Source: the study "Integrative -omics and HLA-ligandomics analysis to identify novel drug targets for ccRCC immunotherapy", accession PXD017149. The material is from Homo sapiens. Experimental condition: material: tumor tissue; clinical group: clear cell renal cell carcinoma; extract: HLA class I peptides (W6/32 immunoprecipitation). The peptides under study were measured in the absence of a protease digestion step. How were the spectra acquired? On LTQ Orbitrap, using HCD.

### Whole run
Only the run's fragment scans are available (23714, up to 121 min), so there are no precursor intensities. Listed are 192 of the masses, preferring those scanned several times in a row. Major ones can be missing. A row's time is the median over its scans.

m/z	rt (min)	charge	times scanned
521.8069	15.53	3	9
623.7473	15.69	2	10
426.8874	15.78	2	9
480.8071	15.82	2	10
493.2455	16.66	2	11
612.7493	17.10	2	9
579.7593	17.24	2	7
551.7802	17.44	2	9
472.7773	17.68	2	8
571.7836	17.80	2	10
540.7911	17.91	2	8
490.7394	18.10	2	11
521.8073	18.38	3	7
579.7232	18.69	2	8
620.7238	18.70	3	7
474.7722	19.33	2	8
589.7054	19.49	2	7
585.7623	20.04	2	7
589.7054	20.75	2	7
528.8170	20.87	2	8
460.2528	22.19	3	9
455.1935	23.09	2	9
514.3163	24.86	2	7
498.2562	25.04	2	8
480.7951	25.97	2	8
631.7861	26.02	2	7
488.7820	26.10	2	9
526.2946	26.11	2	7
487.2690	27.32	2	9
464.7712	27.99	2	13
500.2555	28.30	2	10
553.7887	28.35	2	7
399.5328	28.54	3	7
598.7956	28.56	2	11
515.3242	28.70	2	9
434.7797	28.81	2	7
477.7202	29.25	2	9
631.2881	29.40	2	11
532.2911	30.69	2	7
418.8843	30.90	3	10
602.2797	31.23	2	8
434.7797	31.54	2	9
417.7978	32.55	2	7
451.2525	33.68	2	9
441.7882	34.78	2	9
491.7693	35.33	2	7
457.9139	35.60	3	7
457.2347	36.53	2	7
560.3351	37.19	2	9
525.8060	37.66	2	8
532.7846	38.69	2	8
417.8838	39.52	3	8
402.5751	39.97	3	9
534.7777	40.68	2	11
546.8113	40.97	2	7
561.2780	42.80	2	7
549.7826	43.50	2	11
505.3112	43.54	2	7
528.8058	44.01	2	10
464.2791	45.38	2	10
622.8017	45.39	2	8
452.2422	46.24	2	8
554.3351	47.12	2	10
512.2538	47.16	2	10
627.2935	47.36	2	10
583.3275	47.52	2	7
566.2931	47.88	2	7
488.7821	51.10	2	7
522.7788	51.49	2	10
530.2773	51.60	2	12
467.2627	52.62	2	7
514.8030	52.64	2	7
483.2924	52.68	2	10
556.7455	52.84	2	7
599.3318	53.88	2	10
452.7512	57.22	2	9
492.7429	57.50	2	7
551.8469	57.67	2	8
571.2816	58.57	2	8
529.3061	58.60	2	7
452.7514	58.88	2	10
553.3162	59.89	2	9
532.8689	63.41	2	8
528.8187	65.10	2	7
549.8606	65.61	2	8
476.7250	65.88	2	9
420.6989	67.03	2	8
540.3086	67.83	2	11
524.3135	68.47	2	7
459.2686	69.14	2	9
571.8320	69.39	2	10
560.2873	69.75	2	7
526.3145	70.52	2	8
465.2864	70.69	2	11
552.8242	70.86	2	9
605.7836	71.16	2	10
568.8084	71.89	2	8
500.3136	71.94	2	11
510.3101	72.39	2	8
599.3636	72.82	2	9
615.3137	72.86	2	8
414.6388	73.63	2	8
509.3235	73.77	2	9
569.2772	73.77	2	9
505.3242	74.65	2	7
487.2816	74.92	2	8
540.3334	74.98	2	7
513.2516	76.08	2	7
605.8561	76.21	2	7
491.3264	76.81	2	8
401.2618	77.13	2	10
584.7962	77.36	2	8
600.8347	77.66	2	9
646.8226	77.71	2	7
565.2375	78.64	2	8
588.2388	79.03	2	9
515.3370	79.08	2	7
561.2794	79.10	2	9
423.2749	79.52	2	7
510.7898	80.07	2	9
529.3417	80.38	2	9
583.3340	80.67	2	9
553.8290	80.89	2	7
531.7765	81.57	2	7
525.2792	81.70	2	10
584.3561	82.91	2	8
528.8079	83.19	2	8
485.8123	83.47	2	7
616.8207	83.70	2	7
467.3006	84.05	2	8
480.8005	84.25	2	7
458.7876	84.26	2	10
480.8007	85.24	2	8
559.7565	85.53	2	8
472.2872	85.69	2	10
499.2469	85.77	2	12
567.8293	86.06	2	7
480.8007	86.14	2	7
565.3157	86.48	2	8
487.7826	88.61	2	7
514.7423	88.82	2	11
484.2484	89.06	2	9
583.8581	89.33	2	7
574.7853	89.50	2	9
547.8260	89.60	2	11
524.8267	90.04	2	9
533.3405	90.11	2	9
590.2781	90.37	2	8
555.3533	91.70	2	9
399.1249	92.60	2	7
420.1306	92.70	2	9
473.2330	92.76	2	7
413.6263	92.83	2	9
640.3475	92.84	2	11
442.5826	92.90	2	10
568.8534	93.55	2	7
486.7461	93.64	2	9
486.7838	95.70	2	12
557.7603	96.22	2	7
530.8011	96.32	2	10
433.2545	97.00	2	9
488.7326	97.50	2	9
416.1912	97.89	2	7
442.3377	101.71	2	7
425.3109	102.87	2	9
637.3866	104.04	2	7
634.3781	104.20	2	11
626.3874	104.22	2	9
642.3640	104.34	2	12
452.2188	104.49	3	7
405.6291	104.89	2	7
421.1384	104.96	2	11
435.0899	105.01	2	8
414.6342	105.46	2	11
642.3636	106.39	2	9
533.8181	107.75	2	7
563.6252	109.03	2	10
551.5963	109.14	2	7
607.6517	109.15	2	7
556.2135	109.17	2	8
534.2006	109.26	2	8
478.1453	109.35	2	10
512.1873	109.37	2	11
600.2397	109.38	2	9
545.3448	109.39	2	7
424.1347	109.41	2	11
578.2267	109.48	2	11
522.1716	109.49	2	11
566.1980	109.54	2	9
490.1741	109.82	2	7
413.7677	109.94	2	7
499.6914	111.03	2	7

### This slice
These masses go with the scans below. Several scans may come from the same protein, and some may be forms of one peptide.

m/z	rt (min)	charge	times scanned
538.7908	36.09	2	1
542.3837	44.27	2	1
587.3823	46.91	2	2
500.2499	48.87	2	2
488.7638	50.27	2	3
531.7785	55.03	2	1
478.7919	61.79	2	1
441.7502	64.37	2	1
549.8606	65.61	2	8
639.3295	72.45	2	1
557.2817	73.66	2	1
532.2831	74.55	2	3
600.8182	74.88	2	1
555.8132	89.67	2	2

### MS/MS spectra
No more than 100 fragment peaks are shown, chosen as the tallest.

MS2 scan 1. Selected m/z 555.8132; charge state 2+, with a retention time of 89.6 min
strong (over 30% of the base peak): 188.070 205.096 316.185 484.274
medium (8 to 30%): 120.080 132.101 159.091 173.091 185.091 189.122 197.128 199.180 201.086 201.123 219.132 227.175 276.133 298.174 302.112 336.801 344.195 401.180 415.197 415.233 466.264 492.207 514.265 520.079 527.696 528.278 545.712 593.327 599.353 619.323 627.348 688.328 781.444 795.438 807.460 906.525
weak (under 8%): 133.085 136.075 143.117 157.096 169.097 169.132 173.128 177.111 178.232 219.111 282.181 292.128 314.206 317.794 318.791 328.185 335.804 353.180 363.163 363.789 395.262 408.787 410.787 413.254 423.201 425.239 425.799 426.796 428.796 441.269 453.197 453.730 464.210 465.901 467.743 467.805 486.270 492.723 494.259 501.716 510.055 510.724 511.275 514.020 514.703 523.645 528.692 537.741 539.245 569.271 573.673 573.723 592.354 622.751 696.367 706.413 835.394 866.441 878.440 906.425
Best candidate: LLWDVPAPSL
Chance of being right: 99%
From: Cyclic AMP-dependent transcription factor ATF-6 beta (ATF6B, Q99941)
What each peak is: [(132.101, "y1"), (219.132, "y2"), (316.185, "y3"), (484.274, "y5"), (227.175, "b2"), (413.254, "b3"), (528.278, "b4"), (627.348, "b5"), (795.438, "b7"), (201.123, "y2-H2O"), (298.174, "y3-H2O"), (466.264, "y5-H2O"), (866.441, "y8-H2O"), (199.180, "a2"), (599.353, "a5"), (353.180, "PAPS internal"), (401.180, "WDV internal"), (415.197, "LWD internal"), (514.265, "LWDV internal"), (159.091, "immonium W")]

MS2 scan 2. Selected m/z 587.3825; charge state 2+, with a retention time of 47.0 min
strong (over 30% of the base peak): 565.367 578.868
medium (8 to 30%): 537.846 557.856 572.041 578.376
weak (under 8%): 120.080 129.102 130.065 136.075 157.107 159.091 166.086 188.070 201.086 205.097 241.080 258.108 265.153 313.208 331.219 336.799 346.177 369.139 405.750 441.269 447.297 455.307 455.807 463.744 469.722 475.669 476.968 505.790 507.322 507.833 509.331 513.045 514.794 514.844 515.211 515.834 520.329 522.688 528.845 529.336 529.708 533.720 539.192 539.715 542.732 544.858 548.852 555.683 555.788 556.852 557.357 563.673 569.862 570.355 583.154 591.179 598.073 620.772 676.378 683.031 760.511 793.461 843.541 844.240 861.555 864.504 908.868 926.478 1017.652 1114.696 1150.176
Best candidate: RRTRLILFV
Chance of being right: 99%
From: ATP-dependent zinc metalloprotease YME1L1 (YME1L1, Q96TA2)
What each peak is: [(265.153, "y2"), (760.511, "y6"), (861.555, "y7"), (1017.652, "y8"), (509.331, "y8(2+)"), (313.208, "b2"), (570.355, "b4"), (455.307, "b7(2+)"), (528.845, "b8(2+)"), (843.541, "y7-H2O"), (520.329, "b8-NH3(2+)"), (578.376, "prec-H2O(2+)"), (578.868, "prec-NH3(2+)"), (120.080, "immonium F")]

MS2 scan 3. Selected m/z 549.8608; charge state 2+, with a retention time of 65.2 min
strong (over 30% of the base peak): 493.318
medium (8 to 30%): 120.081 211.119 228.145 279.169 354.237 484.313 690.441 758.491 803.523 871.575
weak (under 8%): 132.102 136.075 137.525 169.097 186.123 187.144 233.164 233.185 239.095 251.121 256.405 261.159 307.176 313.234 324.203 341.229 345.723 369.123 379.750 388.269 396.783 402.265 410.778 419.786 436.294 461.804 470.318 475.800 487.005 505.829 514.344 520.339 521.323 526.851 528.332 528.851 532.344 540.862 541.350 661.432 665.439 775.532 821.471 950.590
Best candidate: ARLPLRLFL
Chance of being right: 99%
From: Stearoyl-CoA desaturase (SCD, O00767)
What each peak is: [(132.102, "y1"), (279.169, "y2"), (661.432, "y5"), (758.491, "y6"), (379.750, "y6(2+)"), (871.575, "y7"), (436.294, "y7(2+)"), (514.344, "y8(2+)"), (228.145, "b2"), (341.229, "b3"), (354.237, "b6(2+)"), (410.778, "b7(2+)"), (484.313, "b8(2+)"), (261.159, "y2-H2O"), (505.829, "y8-NH3(2+)"), (211.119, "b2-NH3"), (324.203, "b3-NH3"), (690.441, "b6-NH3"), (345.723, "b6-NH3(2+)"), (803.523, "b7-NH3"), (402.265, "b7-NH3(2+)"), (950.590, "b8-NH3"), (475.800, "b8-NH3(2+)"), (313.234, "a3"), (541.350, "prec-NH3(2+)"), (120.081, "immonium F")]

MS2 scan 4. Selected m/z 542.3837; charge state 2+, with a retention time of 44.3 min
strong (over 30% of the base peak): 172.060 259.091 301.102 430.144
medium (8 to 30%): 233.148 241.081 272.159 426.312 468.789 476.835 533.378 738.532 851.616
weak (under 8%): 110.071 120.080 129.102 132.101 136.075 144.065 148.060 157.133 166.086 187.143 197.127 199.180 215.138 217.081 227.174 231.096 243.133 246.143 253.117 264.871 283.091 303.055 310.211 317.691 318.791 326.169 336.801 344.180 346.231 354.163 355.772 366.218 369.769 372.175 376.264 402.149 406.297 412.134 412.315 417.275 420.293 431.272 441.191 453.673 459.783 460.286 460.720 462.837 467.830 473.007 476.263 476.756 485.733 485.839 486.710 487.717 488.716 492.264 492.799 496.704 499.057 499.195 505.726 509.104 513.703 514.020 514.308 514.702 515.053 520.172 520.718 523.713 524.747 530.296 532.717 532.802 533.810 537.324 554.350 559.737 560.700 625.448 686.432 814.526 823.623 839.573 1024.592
Best candidate: KRKVLILTL
Chance of being right: 95%
From: Alpha-1,6-mannosyl-glycoprotein 2-beta-N-acetylglucosaminyltransferase (MGAT2, Q10469)
What each peak is: [(132.101, "y1"), (233.148, "y2"), (346.231, "y3"), (625.448, "b5"), (738.532, "b6"), (369.769, "b6(2+)"), (851.616, "b7"), (426.312, "b7(2+)"), (476.835, "b8(2+)"), (215.138, "y2-H2O"), (467.830, "b8-H2O(2+)"), (823.623, "a7"), (533.378, "prec-H2O(2+)")]

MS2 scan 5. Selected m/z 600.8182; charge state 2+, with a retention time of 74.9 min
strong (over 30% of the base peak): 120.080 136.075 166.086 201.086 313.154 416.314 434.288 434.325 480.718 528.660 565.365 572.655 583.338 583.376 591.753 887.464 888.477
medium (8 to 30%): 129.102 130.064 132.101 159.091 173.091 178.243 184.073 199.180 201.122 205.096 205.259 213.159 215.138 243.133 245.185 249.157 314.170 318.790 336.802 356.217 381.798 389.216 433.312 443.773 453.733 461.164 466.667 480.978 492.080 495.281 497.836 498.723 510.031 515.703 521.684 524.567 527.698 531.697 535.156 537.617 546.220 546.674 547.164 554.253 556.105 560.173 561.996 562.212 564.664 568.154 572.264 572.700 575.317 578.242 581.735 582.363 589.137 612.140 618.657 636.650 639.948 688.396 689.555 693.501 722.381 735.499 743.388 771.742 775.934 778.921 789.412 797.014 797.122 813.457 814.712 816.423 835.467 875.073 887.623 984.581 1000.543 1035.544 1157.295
Best candidate: AEIAEKFVFF
Chance of being right: 99%
From: Cytoplasmic dynein 2 light intermediate chain 1 (DYNC2LI1, Q8TCX1)
What each peak is: [(166.086, "y1"), (313.154, "y2"), (816.423, "y6"), (887.464, "y7"), (1000.543, "y8"), (201.086, "b2"), (314.170, "b3"), (789.412, "b7"), (888.477, "b8"), (1035.544, "b9"), (173.091, "a2"), (120.080, "immonium F")]

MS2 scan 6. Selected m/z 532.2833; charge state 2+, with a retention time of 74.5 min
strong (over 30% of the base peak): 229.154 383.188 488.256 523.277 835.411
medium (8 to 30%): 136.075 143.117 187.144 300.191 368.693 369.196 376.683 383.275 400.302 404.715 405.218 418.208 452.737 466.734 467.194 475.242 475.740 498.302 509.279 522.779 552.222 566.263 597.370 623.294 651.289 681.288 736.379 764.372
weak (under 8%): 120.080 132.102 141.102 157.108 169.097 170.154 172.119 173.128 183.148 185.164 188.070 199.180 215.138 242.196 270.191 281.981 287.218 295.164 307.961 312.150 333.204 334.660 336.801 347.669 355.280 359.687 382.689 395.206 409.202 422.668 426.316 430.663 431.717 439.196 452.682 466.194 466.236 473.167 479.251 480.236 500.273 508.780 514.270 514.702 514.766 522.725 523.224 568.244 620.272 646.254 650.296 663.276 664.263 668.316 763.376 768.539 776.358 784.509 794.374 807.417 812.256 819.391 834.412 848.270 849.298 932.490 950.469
Best candidate: RIMEFSAPL
Chance of being right: 85%
Alternative assignments: something else, 15%
From: Centrosomal protein of 170 kDa (CEP170, Q5SW79)
What each peak is: [(132.102, "y1"), (229.154, "y2"), (300.191, "y3"), (794.374, "y7"), (270.191, "b2"), (764.372, "b6"), (382.689, "b6(2+)"), (835.411, "b7"), (418.208, "b7(2+)"), (466.734, "b8(2+)"), (776.358, "y7-H2O"), (409.202, "b7-H2O(2+)"), (242.196, "a2"), (736.379, "a6"), (807.417, "a7"), (523.277, "prec-H2O(2+)"), (120.080, "immonium F")]

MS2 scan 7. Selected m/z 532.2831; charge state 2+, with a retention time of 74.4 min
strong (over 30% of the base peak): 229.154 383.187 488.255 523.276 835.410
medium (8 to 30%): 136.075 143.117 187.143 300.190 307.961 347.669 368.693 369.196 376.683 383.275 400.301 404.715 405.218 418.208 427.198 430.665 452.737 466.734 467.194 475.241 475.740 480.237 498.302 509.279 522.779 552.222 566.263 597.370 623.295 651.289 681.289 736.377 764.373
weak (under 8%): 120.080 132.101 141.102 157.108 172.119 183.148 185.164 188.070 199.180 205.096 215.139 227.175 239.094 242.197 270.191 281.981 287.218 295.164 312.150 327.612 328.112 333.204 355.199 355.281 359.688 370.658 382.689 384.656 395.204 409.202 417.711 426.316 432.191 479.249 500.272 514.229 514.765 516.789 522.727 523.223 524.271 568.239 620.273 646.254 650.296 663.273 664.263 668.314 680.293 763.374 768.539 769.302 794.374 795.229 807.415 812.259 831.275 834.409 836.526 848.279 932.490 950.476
The same precursor as scan 6 and at about the same time. Shared peaks include scan 6's b6(2+), b7, b7(2+), b8(2+), y1, y2, y3 and y7.
Best candidate: RIMEFSAPL
Chance of being right: 85%
Alternative assignments: something else, 15%
From: Centrosomal protein of 170 kDa (CEP170, Q5SW79)
What each peak is: [(132.101, "y1"), (229.154, "y2"), (300.190, "y3"), (794.374, "y7"), (270.191, "b2"), (764.373, "b6"), (382.689, "b6(2+)"), (835.410, "b7"), (418.208, "b7(2+)"), (466.734, "b8(2+)"), (409.202, "b7-H2O(2+)"), (242.197, "a2"), (736.377, "a6"), (807.415, "a7"), (523.276, "prec-H2O(2+)"), (120.080, "immonium F")]

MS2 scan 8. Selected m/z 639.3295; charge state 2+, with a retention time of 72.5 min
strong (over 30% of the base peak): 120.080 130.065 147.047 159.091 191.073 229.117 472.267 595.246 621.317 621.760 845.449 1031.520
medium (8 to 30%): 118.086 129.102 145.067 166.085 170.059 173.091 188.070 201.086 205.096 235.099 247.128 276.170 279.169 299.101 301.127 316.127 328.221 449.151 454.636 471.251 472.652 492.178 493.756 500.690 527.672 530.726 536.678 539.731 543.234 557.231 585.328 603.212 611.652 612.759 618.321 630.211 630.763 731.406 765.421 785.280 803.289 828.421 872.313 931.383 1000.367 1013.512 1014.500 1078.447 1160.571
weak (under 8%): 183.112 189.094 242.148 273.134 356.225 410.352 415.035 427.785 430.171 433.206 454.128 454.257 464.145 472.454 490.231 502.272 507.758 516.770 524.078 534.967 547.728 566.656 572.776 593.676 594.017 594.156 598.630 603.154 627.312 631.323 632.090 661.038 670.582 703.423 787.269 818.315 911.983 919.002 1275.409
Best candidate: KQVDFLNWEV
Chance of being right: 99%
From: U3 small nucleolar ribonucleoprotein protein IMP3 (IMP3, Q9NV31)
What each peak is: [(118.086, "y1"), (247.128, "y2"), (433.206, "y3"), (356.225, "b3"), (471.251, "b4"), (618.321, "b5"), (731.406, "b6"), (845.449, "b7"), (1031.520, "b8"), (1160.571, "b9"), (229.117, "y2-H2O"), (828.421, "b7-NH3"), (1013.512, "b8-H2O"), (1014.500, "b8-NH3"), (507.758, "b8-NH3(2+)"), (430.171, "NWE internal"), (490.231, "QVDF internal"), (120.080, "immonium F"), (159.091, "immonium W")]

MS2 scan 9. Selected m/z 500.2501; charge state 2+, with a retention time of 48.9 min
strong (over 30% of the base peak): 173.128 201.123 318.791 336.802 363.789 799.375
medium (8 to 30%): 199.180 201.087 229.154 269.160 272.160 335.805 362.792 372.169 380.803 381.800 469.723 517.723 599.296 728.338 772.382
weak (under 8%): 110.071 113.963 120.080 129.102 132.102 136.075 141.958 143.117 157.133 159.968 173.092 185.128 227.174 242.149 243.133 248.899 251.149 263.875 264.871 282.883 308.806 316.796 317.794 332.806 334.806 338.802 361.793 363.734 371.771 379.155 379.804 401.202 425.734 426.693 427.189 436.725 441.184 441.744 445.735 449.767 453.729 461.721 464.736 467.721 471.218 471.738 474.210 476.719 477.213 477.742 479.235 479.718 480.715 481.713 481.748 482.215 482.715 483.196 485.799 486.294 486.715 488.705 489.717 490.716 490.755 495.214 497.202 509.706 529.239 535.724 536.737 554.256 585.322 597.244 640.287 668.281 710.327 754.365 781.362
Best candidate: SLAEVQCHL
Chance of being right: 99%
From: Inositol 1,4,5-trisphosphate-gated calcium channel ITPR1 (ITPR1, Q14643)
What each peak is: [(132.102, "y1"), (269.160, "y2"), (372.169, "y3"), (599.296, "y5"), (728.338, "y6"), (799.375, "y7"), (201.123, "b2"), (272.160, "b3"), (401.202, "b4"), (251.149, "y2-H2O"), (482.215, "y4-H2O"), (483.196, "y4-NH3"), (710.327, "y6-H2O"), (781.362, "y7-H2O"), (173.128, "a2"), (110.071, "immonium H")]

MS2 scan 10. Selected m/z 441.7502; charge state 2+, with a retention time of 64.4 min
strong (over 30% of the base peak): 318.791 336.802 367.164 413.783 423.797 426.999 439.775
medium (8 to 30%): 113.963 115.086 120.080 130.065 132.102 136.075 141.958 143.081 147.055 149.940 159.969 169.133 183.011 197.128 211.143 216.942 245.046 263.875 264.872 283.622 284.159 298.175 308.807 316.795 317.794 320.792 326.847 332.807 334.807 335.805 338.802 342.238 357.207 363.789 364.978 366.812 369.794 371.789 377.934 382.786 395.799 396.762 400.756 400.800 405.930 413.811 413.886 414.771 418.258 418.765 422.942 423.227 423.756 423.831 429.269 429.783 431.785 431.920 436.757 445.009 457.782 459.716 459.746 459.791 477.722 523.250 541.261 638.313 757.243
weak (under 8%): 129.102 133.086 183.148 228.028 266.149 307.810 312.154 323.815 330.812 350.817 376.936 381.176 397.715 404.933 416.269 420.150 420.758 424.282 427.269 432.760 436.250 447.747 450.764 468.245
Best candidate: AADPVSPLL
Chance of being right: 80%
Alternative assignments: PLQDSPLL, 10%; something else, 10%
The fragments do not clearly separate these candidates.
From: Syntaxin-binding protein 2 (STXBP2, Q15833), if the peptide is right
What each peak is for the leading candidate: [(132.102, "y1"), (342.238, "y3"), (429.269, "y4"), (143.081, "b2"), (541.261, "b6"), (638.313, "b7"), (523.250, "b6-H2O"), (115.086, "a2")]

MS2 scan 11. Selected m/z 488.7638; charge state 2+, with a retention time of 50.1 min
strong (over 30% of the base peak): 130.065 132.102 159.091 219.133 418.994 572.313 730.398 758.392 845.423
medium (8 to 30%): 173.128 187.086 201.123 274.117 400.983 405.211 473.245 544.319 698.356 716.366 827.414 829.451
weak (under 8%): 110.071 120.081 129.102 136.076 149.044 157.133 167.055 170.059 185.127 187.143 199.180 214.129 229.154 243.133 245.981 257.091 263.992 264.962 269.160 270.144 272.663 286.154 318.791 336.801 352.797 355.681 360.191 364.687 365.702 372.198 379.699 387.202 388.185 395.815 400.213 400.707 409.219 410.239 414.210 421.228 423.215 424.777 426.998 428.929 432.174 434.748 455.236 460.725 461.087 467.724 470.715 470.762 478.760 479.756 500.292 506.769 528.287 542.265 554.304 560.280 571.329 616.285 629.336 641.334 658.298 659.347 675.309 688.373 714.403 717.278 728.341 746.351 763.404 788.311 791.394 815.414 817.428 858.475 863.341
Best candidate: GRSATVWSL
Chance of being right: 99%
From: Serine/threonine-protein kinase pim-3 (PIM3, Q86V86)
What each peak is: [(132.102, "y1"), (219.133, "y2"), (405.211, "y3"), (214.129, "b2"), (372.198, "b4"), (473.245, "b5"), (572.313, "b6"), (758.392, "b7"), (379.699, "b7(2+)"), (845.423, "b8"), (423.215, "b8(2+)"), (201.123, "y2-H2O"), (387.202, "y3-H2O"), (455.236, "b5-H2O"), (554.304, "b6-H2O"), (827.414, "b8-H2O"), (414.210, "b8-H2O(2+)"), (544.319, "a6"), (730.398, "a7"), (817.428, "a8"), (479.756, "prec-H2O(2+)"), (274.117, "WS internal"), (286.154, "VW internal"), (159.091, "immonium W")]

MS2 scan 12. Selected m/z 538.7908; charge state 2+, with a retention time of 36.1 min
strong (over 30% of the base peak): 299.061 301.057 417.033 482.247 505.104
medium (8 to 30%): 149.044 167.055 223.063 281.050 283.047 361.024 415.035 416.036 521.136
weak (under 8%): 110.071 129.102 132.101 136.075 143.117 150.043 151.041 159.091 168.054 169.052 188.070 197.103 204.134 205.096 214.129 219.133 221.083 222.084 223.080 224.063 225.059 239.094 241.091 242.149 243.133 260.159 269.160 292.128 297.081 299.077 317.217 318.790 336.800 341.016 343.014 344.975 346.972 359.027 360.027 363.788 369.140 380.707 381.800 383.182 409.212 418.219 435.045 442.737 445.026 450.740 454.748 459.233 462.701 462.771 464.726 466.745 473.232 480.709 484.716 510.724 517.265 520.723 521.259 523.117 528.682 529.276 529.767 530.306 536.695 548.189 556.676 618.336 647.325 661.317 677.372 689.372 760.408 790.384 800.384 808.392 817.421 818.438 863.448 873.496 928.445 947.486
Best candidate: GRWFGGRQI
Chance of being right: 90%
From: 17S U2 SnRNP complex component HTATSF1 (HTATSF1, O43719)
What each peak is: [(132.101, "y1"), (260.159, "y2"), (530.306, "y5"), (677.372, "y6"), (863.448, "y7"), (214.129, "b2"), (661.317, "b6"), (817.421, "b7"), (409.212, "b7(2+)"), (242.149, "y2-H2O"), (243.133, "y2-NH3"), (197.103, "b2-NH3"), (383.182, "b3-NH3"), (928.445, "b8-NH3"), (464.726, "b8-NH3(2+)"), (159.091, "immonium W")]

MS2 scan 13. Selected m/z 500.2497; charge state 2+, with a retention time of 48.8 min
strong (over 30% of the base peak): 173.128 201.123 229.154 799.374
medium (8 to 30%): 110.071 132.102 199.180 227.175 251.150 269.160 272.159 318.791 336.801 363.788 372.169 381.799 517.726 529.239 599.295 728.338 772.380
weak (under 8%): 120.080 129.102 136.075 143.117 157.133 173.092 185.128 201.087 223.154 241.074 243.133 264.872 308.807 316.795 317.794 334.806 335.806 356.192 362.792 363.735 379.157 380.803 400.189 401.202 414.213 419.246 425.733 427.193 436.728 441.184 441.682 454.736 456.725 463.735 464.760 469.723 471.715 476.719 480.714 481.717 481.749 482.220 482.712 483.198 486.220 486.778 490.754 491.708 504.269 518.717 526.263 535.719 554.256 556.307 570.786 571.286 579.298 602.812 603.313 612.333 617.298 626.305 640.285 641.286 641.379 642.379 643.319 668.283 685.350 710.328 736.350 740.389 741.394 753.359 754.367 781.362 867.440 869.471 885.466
The same precursor as scan 9 and at about the same time. The peaks in common include scan 9's b3, b4, y1, y2, y3, y5, y6 and y7.
Best candidate: SLAEVQCHL
Chance of being right: 99%
From: Inositol 1,4,5-trisphosphate-gated calcium channel ITPR1 (ITPR1, Q14643)
What each peak is: [(132.102, "y1"), (269.160, "y2"), (372.169, "y3"), (599.295, "y5"), (728.338, "y6"), (799.374, "y7"), (400.189, "y7(2+)"), (201.123, "b2"), (272.159, "b3"), (401.202, "b4"), (251.150, "y2-H2O"), (482.220, "y4-H2O"), (483.198, "y4-NH3"), (710.328, "y6-H2O"), (781.362, "y7-H2O"), (173.128, "a2"), (157.133, "LA-CO internal"), (173.092, "AE-CO internal"), (185.128, "LA internal"), (201.087, "AE internal"), (241.074, "CH internal"), (110.071, "immonium H")]

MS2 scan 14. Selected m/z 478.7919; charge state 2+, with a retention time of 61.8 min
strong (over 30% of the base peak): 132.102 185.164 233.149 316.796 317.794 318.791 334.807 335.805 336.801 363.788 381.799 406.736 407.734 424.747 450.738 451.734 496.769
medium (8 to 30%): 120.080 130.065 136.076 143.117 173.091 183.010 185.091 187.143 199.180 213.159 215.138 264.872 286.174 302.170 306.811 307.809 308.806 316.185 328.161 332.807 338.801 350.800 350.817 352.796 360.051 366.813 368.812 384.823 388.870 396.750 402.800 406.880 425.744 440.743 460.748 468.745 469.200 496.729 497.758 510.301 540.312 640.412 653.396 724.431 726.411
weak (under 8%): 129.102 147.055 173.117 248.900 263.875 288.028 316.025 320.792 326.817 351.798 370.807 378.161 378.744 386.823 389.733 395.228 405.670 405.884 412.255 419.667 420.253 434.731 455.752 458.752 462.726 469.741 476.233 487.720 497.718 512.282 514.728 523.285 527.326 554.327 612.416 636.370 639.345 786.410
Best candidate: VLAQQIATL
Chance of being right: 90%
From: Syntaxin-binding protein 2 (STXBP2, Q15833)
What each peak is: [(132.102, "y1"), (233.149, "y2"), (213.159, "b2"), (412.255, "b4"), (540.312, "b5"), (653.396, "b6"), (724.431, "b7"), (215.138, "y2-H2O"), (286.174, "y3-H2O"), (726.411, "y7-H2O"), (395.228, "b4-NH3"), (523.285, "b5-NH3"), (636.370, "b6-NH3"), (185.164, "a2")]

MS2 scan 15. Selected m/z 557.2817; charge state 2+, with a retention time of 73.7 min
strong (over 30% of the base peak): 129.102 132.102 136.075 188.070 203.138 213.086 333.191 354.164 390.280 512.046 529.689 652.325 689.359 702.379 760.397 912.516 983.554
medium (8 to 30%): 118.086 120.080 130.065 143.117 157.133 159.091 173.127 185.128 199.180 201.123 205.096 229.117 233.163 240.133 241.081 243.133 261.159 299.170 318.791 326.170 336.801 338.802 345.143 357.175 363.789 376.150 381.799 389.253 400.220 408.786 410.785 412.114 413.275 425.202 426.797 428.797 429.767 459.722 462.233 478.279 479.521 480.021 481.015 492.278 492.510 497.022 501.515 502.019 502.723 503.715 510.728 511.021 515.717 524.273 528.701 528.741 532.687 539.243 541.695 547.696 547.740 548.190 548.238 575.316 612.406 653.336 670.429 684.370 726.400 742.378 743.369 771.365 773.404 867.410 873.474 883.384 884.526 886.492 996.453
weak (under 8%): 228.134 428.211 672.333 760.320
Best candidate: [Gln->pyro-Glu]-QELANLEKW
Chance of being right: 99%
From: Epithelial-stromal interaction protein 1 (EPSTI1, Q96J88)
What each peak is: [(205.096, "y1"), (333.191, "y2"), (462.233, "y3"), (575.316, "y4"), (689.359, "y5"), (760.397, "y6"), (873.474, "y7"), (241.081, "b2"), (354.164, "b3"), (425.202, "b4"), (539.243, "b5"), (652.325, "b6"), (672.333, "y5-NH3"), (742.378, "y6-H2O"), (743.369, "y6-NH3"), (213.086, "a2"), (326.170, "a3"), (299.170, "LAN internal"), (357.175, "NLE internal"), (428.211, "ELAN internal"), (159.091, "immonium W")]
Likely also present: KLFPDTPLAL, charge 2, m/z 557.83; its peaks: y1 132.102, y2 203.138, b3 389.253, y4 413.275, b6 702.379, y7 726.400, b8 912.516, b9 983.554

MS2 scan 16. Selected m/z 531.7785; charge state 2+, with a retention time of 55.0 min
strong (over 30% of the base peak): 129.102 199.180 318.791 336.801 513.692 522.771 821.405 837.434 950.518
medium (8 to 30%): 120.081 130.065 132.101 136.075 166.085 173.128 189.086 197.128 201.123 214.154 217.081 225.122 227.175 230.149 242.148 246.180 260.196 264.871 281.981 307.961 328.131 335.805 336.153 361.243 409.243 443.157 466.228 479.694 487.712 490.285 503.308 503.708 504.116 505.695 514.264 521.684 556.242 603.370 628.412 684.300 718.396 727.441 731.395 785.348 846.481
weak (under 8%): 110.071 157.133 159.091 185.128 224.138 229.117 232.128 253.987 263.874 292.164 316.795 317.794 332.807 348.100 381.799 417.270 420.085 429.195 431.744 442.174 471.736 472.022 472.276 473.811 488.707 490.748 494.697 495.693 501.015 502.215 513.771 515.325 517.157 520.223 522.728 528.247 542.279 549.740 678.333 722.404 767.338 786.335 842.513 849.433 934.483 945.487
Best candidate: QLCDLETKL
Chance of being right: 99%
From: DNA (cytosine-5)-methyltransferase 1 (DNMT1, P26358)
What each peak is: [(132.101, "y1"), (260.196, "y2"), (361.243, "y3"), (490.285, "y4"), (603.370, "y5"), (718.396, "y6"), (821.405, "y7"), (934.483, "y8"), (242.148, "b2"), (466.228, "b8(2+)"), (472.276, "y4-H2O"), (224.138, "b2-H2O"), (225.122, "b2-NH3"), (328.131, "b3-NH3"), (442.174, "b4-H2O"), (443.157, "b4-NH3"), (556.242, "b5-NH3"), (684.300, "b6-H2O"), (785.348, "b7-H2O"), (786.335, "b7-NH3"), (214.154, "a2"), (522.771, "prec-H2O(2+)")]

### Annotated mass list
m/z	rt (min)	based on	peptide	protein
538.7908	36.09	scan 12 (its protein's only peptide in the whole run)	GRWFGGRQI	HTATSF1 (rests on one peptide)
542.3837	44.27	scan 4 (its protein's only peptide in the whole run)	KRKVLILTL	MGAT2 (rests on one peptide)
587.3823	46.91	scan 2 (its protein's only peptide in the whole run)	RRTRLILFV	YME1L1 (rests on one peptide)
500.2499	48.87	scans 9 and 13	SLAEVQCHL	ITPR1
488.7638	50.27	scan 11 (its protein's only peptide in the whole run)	GRSATVWSL	PIM3 (rests on one peptide)
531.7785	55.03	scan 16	QLCDLETKL	DNMT1
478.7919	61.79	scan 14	VLAQQIATL	STXBP2
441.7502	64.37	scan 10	AADPVSPLL (uncertain)	STXBP2, if the peptide is right
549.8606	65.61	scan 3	ARLPLRLFL	SCD
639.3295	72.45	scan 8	KQVDFLNWEV	IMP3
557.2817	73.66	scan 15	[Gln->pyro-Glu]-QELANLEKW	EPSTI1
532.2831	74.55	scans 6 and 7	RIMEFSAPL	CEP170
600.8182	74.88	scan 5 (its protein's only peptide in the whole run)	AEIAEKFVFF	DYNC2LI1 (rests on one peptide)
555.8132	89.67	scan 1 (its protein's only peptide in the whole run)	LLWDVPAPSL	ATF6B (rests on one peptide)